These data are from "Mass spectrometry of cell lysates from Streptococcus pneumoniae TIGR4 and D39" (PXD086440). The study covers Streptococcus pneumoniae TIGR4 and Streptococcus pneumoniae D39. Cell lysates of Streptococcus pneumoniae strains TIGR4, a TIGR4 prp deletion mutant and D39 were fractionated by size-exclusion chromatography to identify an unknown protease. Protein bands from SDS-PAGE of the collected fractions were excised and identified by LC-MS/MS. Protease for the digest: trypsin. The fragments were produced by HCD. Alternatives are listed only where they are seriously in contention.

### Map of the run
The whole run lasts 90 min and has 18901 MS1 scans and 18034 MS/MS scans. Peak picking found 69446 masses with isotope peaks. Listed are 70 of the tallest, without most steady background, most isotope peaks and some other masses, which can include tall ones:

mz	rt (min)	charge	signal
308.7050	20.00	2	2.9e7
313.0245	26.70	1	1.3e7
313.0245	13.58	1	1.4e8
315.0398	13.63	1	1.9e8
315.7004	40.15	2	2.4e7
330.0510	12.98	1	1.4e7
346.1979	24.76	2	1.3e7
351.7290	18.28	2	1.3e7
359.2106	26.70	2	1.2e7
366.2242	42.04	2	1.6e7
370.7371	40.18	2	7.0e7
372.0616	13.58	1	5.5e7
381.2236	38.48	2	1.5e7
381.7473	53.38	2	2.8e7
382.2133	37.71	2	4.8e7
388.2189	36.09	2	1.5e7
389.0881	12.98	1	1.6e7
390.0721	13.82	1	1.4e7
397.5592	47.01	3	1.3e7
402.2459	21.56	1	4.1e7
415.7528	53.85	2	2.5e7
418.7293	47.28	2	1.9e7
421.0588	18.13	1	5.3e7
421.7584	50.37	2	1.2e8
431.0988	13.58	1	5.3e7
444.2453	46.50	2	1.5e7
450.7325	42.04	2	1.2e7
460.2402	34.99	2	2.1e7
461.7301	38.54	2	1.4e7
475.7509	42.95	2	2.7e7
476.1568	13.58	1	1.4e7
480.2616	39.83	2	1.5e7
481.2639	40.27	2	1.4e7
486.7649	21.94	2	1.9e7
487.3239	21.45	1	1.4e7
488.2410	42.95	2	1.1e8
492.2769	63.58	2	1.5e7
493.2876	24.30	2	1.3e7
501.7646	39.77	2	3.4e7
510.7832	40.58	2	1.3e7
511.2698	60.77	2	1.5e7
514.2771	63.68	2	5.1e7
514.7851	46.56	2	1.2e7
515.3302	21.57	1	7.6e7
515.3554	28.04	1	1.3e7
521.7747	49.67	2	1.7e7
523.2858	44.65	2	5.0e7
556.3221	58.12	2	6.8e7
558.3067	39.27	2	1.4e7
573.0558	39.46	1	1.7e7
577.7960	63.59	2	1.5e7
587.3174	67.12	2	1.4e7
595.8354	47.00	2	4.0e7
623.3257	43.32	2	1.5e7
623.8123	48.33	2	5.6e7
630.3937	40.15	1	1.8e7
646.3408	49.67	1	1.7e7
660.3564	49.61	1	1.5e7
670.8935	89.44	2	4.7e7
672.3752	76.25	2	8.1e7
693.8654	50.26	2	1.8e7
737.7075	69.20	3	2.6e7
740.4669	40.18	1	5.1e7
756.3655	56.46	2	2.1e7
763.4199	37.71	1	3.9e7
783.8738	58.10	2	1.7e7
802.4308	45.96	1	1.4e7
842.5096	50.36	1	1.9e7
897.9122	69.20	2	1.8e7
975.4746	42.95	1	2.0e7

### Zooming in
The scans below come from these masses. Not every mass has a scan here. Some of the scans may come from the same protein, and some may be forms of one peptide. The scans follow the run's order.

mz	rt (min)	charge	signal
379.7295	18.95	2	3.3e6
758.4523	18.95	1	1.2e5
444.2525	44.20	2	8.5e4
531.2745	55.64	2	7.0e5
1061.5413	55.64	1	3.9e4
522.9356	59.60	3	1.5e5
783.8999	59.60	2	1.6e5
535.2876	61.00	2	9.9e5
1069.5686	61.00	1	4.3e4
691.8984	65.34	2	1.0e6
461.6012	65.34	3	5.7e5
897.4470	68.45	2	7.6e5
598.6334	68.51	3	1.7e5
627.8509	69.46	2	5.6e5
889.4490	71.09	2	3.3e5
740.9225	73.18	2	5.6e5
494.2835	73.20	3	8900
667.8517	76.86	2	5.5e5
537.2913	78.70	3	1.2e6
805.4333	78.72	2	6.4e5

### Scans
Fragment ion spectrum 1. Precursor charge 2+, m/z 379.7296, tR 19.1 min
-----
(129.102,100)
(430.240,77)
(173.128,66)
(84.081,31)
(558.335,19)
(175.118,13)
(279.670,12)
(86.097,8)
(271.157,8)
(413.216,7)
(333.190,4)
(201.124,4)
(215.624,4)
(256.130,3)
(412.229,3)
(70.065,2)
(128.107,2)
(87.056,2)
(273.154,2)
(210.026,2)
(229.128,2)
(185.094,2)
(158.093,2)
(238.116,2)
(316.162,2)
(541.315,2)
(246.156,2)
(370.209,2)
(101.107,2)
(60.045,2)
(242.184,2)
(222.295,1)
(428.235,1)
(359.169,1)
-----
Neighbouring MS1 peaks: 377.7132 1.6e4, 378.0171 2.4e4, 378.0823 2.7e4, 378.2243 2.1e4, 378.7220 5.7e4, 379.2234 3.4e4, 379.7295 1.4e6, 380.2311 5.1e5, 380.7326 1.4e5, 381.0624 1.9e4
First choice: SIKPSAR - almost certain, 99%
Annotation: 175.118 y1+ | 246.156 y2+ | 333.190 y3+ | 430.240 y4+ | 215.624 y4++ | 558.335 y5+ | 279.670 y5++ | 201.124 b2+ | 158.093 y1-NH3+ | 229.128 y2-NH3+ | 316.162 y3-NH3+ | 412.229 y4-H2O+ | 413.216 y4-NH3+ | 271.157 y5-NH3++ | 60.045 a1+ | 173.128 a2+ | 185.094 int. PS | 238.116 int. PSA-H2O | 242.184 int. IK | 256.130 int. PSA | 70.065 immonium P | 84.081 immonium K-NH3 | 86.097 immonium L/I | 101.107 immonium K

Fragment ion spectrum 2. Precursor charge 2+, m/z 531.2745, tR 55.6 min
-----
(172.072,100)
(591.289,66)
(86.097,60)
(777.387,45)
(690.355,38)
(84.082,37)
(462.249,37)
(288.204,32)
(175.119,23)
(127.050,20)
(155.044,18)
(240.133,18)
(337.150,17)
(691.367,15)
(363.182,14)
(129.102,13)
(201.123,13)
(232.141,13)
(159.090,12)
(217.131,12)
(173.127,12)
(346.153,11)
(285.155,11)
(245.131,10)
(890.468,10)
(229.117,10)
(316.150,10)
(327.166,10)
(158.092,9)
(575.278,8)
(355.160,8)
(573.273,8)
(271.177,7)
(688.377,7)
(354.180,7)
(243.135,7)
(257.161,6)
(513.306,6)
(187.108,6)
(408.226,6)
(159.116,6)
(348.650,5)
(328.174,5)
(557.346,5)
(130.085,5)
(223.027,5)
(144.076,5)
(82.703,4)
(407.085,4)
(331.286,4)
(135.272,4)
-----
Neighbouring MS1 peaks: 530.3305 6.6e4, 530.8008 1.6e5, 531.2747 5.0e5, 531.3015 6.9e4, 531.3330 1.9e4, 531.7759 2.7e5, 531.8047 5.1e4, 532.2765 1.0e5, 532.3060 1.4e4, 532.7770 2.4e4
First choice: GNLSVEVMGR - almost certain, 99%
Annotation: 175.119 y1+ | 232.141 y2+ | 363.182 y3+ | 462.249 y4+ | 591.289 y5+ | 690.355 y6+ | 777.387 y7+ | 890.468 y8+ | 172.072 b2+ | 285.155 b3+ | 158.092 y1-NH3+ | 346.153 y3-NH3+ | 573.273 y5-H2O+ | 155.044 b2-NH3+ | 354.180 b4-H2O+ | 355.160 b4-NH3+ | 144.076 a2+ | 257.161 a3+ | 173.127 int. LS-CO | 187.108 int. SV | 201.123 int. LS | 229.117 int. VE | 316.150 int. SVE | 86.097 immonium L/I

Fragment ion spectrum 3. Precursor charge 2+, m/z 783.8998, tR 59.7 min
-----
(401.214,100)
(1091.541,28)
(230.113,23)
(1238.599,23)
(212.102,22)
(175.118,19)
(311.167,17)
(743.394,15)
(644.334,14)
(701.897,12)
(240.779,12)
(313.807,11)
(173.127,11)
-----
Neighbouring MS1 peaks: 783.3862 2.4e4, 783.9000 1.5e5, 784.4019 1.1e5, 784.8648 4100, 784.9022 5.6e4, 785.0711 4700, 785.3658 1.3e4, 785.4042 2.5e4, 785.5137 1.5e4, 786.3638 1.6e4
First choice: GATVFGYQVKDPER - almost certain, 99%
Annotation: 175.118 y1+ | 401.214 y3+ | 644.334 y5+ | 743.394 y6+ | 1091.541 y9+ | 1238.599 y10+ | 230.113 b3+ | 212.102 b3-H2O+ | 311.167 b4-H2O+

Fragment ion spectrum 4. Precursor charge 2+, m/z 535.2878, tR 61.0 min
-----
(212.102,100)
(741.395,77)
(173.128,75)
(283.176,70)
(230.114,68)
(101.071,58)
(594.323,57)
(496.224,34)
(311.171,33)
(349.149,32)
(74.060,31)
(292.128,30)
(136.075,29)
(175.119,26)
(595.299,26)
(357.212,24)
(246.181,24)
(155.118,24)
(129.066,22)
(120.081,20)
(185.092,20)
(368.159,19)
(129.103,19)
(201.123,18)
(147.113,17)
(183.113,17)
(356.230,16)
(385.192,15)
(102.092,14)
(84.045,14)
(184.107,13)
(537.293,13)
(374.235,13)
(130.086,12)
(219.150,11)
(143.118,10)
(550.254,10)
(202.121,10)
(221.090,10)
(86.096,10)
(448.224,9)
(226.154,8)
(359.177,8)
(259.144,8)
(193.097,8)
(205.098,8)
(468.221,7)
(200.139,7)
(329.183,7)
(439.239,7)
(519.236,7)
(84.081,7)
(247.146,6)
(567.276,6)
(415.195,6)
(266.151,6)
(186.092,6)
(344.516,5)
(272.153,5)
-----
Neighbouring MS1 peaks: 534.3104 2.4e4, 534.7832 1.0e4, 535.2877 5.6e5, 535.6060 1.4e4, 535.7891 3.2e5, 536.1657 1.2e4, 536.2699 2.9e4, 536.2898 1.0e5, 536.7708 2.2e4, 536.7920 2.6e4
Relative to scan 3, this peptide measures about 497.22 Da lighter. Shared peaks include that scan's b3+. Moved by the same mass: that scan's y5+ to 147.113 (y1+ here), y9+ to 594.323 (y5+ here).
First choice: GATVFGYQVK - almost certain, 99%
Annotation: 147.113 y1+ | 246.181 y2+ | 374.235 y3+ | 594.323 y5+ | 741.395 y6+ | 129.066 b2+ | 230.114 b3+ | 329.183 b4+ | 129.103 y1-H2O+ | 130.086 y1-NH3+ | 356.230 y3-H2O+ | 357.212 y3-NH3+ | 212.102 b3-H2O+ | 311.171 b4-H2O+ | 101.071 a2+ | 202.121 a3+ | 173.128 int. TV-CO | 183.113 int. TV-H2O | 193.097 int. GY-CO | 201.123 int. TV | 205.098 int. FG | 219.150 int. VF-CO | 221.090 int. GY | 247.146 int. VF | 292.128 int. YQ | 349.149 int. GYQ | 368.159 int. FGY | 74.060 immonium T | 84.045 immonium Q-NH3 | 84.081 immonium K-NH3 | 120.081 immonium F | 136.075 immonium Y

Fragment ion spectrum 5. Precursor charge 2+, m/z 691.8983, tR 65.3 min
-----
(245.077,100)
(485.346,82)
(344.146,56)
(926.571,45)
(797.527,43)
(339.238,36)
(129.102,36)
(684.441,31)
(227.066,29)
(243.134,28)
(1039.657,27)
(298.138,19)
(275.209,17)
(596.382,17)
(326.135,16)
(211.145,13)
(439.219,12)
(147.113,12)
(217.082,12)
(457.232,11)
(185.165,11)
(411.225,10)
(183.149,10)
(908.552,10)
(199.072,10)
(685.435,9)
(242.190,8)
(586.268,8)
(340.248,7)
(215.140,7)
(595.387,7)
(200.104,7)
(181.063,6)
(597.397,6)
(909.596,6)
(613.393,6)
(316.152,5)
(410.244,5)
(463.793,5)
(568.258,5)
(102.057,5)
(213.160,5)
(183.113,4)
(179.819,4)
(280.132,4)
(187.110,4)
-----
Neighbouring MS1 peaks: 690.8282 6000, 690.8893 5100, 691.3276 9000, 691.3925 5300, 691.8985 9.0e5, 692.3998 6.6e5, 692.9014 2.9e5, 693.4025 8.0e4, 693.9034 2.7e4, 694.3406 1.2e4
First choice: EDVLELAQPLKK - almost certain, 99%
Annotation: 147.113 y1+ | 275.209 y2+ | 485.346 y4+ | 684.441 y6+ | 797.527 y7+ | 926.571 y8+ | 463.793 y8++ | 1039.657 y9+ | 245.077 b2+ | 344.146 b3+ | 457.232 b4+ | 586.268 b5+ | 129.102 y1-H2O+ | 596.382 y5-NH3+ | 908.552 y8-H2O+ | 227.066 b2-H2O+ | 326.135 b3-H2O+ | 439.219 b4-H2O+ | 568.258 b5-H2O+ | 217.082 a2+ | 316.152 a3+ | 183.149 int. PL-CO | 185.165 int. VL-CO | 200.104 int. AQ | 211.145 int. PL | 213.160 int. VL | 215.140 int. LE-CO | 243.134 int. LE | 339.238 int. PLK | 410.244 int. LAQP

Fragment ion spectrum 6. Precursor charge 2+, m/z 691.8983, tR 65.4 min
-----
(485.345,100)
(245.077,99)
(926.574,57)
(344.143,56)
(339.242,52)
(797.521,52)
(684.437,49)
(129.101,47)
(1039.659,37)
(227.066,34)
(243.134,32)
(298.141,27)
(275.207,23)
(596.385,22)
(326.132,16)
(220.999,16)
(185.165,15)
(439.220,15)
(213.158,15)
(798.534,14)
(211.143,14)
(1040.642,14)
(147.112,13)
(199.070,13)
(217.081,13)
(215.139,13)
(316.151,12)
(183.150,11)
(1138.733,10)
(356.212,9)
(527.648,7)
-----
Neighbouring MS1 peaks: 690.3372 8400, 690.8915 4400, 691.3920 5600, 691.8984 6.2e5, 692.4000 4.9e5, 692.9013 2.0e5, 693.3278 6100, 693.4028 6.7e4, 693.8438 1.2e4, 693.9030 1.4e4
Same precursor as scan 5 and at about the same time. Shared peaks include that scan's b3+, y1+, y2+, y4+, y6+, y7+, y8+ and y9+.
First choice: EDVLELAQPLKK - almost certain, 99%
Annotation: 147.112 y1+ | 275.207 y2+ | 485.345 y4+ | 684.437 y6+ | 797.521 y7+ | 926.574 y8+ | 1039.659 y9+ | 1138.733 y10+ | 245.077 b2+ | 344.143 b3+ | 129.101 y1-H2O+ | 596.385 y5-NH3+ | 227.066 b2-H2O+ | 326.132 b3-H2O+ | 439.220 b4-H2O+ | 217.081 a2+ | 316.151 a3+ | 183.150 int. PL-CO | 185.165 int. VL-CO | 211.143 int. PL | 213.158 int. VL | 215.139 int. LE-CO | 243.134 int. LE

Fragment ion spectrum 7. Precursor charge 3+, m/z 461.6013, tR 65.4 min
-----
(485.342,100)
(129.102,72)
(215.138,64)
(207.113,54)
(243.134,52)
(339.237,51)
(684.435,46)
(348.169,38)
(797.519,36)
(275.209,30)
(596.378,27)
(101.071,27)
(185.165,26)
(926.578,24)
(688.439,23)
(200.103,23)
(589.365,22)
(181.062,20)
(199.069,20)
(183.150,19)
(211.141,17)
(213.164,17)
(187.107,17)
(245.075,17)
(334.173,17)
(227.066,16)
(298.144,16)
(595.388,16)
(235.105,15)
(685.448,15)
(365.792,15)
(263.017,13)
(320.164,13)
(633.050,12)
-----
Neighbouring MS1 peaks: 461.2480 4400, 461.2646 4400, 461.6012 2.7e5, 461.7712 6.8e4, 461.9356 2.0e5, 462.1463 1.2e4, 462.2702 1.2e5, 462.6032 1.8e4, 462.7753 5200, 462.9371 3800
The same neutral mass as scan 5, at another charge and at about the same time. The peaks in common include scan 5's b2+, y2+, y4+, y6+ and y7+.
First choice: EDVLELAQPLKK - almost certain, 99%
Annotation: 275.209 y2+ | 485.342 y4+ | 684.435 y6+ | 797.519 y7+ | 245.075 b2+ | 129.102 y1-H2O+ | 596.378 y5-NH3+ | 227.066 b2-H2O+ | 339.237 int. PLK | 101.071 immonium Q

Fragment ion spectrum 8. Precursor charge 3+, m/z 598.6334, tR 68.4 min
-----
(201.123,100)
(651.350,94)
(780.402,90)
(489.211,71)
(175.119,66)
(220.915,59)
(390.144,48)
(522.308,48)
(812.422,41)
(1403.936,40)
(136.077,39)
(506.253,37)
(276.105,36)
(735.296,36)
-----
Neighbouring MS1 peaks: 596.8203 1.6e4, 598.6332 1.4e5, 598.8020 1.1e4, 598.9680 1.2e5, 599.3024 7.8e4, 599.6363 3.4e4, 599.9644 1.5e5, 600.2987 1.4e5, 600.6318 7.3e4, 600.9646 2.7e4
First choice: M[Oxidation]QNVQVANLEEIAYR - almost certain, 99%
Annotation: 175.119 y1+ | 522.308 y4+ | 651.350 y5+ | 780.402 y6+ | 276.105 b2+ | 390.144 b3+ | 489.211 b4+ | 136.077 immonium Y

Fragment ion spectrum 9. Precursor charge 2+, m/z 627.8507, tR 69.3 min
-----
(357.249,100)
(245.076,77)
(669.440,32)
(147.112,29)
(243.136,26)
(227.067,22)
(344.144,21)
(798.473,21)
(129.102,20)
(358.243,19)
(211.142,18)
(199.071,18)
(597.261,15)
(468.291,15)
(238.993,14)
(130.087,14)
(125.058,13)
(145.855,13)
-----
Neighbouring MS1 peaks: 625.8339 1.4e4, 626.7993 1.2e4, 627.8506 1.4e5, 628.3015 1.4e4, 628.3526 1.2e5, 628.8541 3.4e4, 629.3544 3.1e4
Against scan 5, the neutral mass is about 128.10 Da lighter. The peaks in common include that scan's b2+, b3+ and y1+. Shifted by that mass: scan 5's y4+ to 357.249 (y3+ here), y8+ to 798.473 (y7+ here).
First choice: EDVLELAQPLK - almost certain, 99%
Annotation: 147.112 y1+ | 357.249 y3+ | 798.473 y7+ | 245.076 b2+ | 344.144 b3+ | 129.102 y1-H2O+ | 130.087 y1-NH3+ | 227.067 b2-H2O+ | 211.142 int. PL

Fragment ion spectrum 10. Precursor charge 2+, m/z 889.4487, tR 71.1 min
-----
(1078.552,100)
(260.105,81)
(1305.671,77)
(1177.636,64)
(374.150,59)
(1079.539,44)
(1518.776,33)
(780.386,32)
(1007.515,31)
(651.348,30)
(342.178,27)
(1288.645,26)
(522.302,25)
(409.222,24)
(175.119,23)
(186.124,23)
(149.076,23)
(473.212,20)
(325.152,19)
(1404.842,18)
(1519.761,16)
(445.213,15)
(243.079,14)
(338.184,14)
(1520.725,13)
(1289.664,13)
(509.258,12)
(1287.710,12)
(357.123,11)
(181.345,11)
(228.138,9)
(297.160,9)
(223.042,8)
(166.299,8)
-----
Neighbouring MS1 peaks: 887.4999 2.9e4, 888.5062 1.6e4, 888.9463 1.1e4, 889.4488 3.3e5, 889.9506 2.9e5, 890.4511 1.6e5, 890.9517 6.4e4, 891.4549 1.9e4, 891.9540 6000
Compared with scan 8, this peptide measures about 16.00 Da lighter. Recurring here: that scan's y1+, y4+, y5+ and y6+. Shifted by that mass: that scan's b2+ to 260.105, b3+ to 374.150, b4+ to 473.212.
First choice: MQNVQVANLEEIAYR - almost certain, 99%
Annotation: 175.119 y1+ | 338.184 y2+ | 409.222 y3+ | 522.302 y4+ | 651.348 y5+ | 780.386 y6+ | 1007.515 y8+ | 1078.552 y9+ | 1177.636 y10+ | 1305.671 y11+ | 1518.776 y13+ | 260.105 b2+ | 374.150 b3+ | 473.212 b4+ | 1288.645 y11-NH3+ | 243.079 b2-NH3+ | 357.123 b3-NH3+ | 342.178 int. QNV

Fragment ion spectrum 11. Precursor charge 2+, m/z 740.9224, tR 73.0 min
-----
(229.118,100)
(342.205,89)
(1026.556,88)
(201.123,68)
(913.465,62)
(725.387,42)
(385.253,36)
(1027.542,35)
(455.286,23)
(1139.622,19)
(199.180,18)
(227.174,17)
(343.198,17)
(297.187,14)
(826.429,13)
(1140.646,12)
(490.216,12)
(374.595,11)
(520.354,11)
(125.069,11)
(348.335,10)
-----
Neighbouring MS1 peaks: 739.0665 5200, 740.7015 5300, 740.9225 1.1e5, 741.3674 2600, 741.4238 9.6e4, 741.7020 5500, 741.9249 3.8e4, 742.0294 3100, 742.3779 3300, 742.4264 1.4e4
First choice: DILIISTPQDLPR - almost certain, 99%
Annotation: 385.253 y3+ | 725.387 y6+ | 826.429 y7+ | 913.465 y8+ | 1026.556 y9+ | 1139.622 y10+ | 229.118 b2+ | 342.205 b3+ | 455.286 b4+ | 201.123 a2+ | 199.180 int. IL-CO | 227.174 int. IL

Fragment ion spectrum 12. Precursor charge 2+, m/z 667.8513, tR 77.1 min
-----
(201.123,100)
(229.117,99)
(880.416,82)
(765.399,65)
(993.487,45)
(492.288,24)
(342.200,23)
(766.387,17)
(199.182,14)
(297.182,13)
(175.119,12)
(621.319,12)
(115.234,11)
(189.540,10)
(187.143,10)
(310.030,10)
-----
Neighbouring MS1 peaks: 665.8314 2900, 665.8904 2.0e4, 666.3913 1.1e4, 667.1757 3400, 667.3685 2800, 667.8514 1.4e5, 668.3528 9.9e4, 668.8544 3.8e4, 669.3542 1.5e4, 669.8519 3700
First choice: DLLLDGSEFGIR - almost certain, 99%
Annotation: 175.119 y1+ | 492.288 y4+ | 765.399 y7+ | 880.416 y8+ | 993.487 y9+ | 229.117 b2+ | 342.200 b3+ | 201.123 a2+

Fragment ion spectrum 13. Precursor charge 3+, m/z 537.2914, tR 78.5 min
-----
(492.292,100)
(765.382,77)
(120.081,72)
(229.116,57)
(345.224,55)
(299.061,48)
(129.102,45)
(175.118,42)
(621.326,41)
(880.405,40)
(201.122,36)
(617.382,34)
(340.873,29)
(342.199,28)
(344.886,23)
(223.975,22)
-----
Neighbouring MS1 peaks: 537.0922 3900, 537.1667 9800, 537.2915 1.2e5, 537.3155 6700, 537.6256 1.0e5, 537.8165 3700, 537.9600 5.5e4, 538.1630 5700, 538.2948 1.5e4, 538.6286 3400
Against scan 12, this peptide measures about 275.16 Da heavier. The peaks in common include that scan's y1+, y4+, y7+ and y8+.
First choice: FKDLLLDGSEFGIR - highly likely, 90%
Annotation: 175.118 y1+ | 345.224 y3+ | 492.292 y4+ | 621.326 y5+ | 765.382 y7+ | 880.405 y8+ | 201.122 int. DL-CO | 229.116 int. DL | 342.199 int. DLL | 120.081 immonium F

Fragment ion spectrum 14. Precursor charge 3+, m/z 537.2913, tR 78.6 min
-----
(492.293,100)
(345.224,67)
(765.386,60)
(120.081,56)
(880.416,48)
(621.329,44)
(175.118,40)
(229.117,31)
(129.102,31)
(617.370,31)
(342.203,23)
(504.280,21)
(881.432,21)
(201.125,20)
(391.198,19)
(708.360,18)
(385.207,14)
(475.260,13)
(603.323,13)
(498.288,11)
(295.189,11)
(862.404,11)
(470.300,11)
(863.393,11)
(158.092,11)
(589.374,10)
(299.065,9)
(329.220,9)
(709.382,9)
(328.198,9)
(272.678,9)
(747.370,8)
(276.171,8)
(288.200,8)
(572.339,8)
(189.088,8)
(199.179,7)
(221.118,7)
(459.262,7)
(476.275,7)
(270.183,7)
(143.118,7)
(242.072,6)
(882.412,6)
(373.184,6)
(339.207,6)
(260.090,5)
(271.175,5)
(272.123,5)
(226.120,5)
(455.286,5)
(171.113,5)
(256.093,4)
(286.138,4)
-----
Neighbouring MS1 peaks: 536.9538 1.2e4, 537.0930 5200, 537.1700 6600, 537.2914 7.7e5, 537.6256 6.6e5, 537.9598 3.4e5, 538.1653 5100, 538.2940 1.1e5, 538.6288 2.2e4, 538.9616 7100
Same precursor as scan 13 and at about the same time. Shared peaks include that scan's y1+, y3+, y4+, y5+, y7+ and y8+.
First choice: FKDLLLDGSEFGIR - almost certain, 99%
Annotation: 175.118 y1+ | 288.200 y2+ | 345.224 y3+ | 492.293 y4+ | 621.329 y5+ | 708.360 y6+ | 765.386 y7+ | 880.416 y8+ | 276.171 b2+ | 391.198 b3+ | 504.280 b4+ | 617.370 b5+ | 158.092 y1-NH3+ | 271.175 y2-NH3+ | 328.198 y3-NH3+ | 475.260 y4-NH3+ | 603.323 y5-H2O+ | 747.370 y7-H2O+ | 862.404 y8-H2O+ | 863.393 y8-NH3+ | 373.184 b3-H2O+ | 589.374 a5+ | 143.118 int. GI-CO | 171.113 int. GI | 201.125 int. DL-CO | 229.117 int. DL | 286.138 int. LDG | 342.203 int. DLL | 455.286 int. DLLL | 470.300 int. KDLL | 120.081 immonium F

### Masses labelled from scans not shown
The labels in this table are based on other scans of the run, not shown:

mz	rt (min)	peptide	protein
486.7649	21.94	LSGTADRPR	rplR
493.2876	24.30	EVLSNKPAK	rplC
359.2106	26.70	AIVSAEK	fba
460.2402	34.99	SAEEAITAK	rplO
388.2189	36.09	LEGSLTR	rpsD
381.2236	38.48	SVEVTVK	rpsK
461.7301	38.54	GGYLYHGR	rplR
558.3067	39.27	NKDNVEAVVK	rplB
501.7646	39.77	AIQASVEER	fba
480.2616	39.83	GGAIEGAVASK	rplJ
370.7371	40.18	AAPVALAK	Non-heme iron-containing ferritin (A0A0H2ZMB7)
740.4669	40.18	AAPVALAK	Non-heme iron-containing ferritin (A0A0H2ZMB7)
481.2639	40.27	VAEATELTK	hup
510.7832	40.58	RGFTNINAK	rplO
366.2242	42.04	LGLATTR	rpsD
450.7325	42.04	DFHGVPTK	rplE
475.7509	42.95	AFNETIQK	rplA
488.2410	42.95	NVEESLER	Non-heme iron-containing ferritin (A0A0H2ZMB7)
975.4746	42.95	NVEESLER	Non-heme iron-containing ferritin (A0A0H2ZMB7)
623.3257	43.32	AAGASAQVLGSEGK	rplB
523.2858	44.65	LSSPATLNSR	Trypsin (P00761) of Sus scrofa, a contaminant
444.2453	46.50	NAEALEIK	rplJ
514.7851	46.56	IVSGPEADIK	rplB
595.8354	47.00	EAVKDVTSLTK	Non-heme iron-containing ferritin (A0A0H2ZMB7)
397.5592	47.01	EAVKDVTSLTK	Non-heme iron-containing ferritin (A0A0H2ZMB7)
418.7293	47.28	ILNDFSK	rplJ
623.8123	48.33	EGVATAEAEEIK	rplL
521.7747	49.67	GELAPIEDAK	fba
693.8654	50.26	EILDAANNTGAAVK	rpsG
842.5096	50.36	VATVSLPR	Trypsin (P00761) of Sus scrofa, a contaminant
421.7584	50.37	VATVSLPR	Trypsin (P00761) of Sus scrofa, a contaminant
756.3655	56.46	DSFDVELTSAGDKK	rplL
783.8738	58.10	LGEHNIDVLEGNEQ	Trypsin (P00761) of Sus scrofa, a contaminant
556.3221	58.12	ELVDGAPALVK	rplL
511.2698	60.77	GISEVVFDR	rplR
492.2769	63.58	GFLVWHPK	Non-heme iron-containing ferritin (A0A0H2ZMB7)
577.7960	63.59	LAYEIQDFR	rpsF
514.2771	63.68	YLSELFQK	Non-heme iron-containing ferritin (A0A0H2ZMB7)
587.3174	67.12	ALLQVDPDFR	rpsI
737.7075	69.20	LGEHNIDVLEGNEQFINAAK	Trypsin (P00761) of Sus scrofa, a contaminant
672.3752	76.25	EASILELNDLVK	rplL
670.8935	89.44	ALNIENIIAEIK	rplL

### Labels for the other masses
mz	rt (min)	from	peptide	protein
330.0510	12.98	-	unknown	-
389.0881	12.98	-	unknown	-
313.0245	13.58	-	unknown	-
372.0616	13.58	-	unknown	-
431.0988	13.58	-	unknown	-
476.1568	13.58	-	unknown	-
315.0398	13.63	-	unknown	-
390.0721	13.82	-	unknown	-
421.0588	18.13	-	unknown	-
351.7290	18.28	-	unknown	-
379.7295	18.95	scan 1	SIKPSAR	cps2L
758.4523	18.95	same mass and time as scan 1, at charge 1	SIKPSAR	cps2L
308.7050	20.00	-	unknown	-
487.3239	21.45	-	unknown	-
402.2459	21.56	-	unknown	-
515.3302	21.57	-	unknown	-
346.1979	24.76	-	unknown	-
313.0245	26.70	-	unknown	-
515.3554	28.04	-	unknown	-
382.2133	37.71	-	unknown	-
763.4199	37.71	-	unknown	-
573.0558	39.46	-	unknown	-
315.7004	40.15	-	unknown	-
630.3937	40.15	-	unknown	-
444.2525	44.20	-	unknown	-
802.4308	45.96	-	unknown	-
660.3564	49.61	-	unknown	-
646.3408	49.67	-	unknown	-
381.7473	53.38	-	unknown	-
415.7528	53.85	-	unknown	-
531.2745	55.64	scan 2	GNLSVEVMGR	cps2L
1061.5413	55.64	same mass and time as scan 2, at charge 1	GNLSVEVMGR	cps2L
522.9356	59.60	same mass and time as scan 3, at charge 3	GATVFGYQVKDPER	cps2L
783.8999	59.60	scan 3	GATVFGYQVKDPER	cps2L
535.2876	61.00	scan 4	GATVFGYQVK	cps2L
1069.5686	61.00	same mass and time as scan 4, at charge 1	GATVFGYQVK	cps2L
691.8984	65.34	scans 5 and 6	EDVLELAQPLKK	cps2L
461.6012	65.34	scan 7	EDVLELAQPLKK	cps2L
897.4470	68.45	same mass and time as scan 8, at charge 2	M[Oxidation]QNVQVANLEEIAYR	cps2L
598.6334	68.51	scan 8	M[Oxidation]QNVQVANLEEIAYR	cps2L
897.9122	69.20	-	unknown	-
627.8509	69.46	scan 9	EDVLELAQPLK	cps2L
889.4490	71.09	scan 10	MQNVQVANLEEIAYR	cps2L
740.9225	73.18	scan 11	DILIISTPQDLPR	cps2L
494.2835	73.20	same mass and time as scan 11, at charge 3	DILIISTPQDLPR	cps2L
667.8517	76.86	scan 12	DLLLDGSEFGIR	cps2L
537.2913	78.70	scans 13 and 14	FKDLLLDGSEFGIR	cps2L
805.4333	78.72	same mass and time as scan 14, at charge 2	FKDLLLDGSEFGIR	cps2L

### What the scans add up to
- Scans 1, 2, 3, 4, 5, 6, 7, 8, 9, 10, 11, 12, 13 and 14: 10 peptides of Glucose-1-phosphate thymidylyltransferase (cps2L, Q9ZIH6). These scans cover residues 48-74, 129-142, 186-192, 208-217, 243-257 and 264-275 of its 289 residues.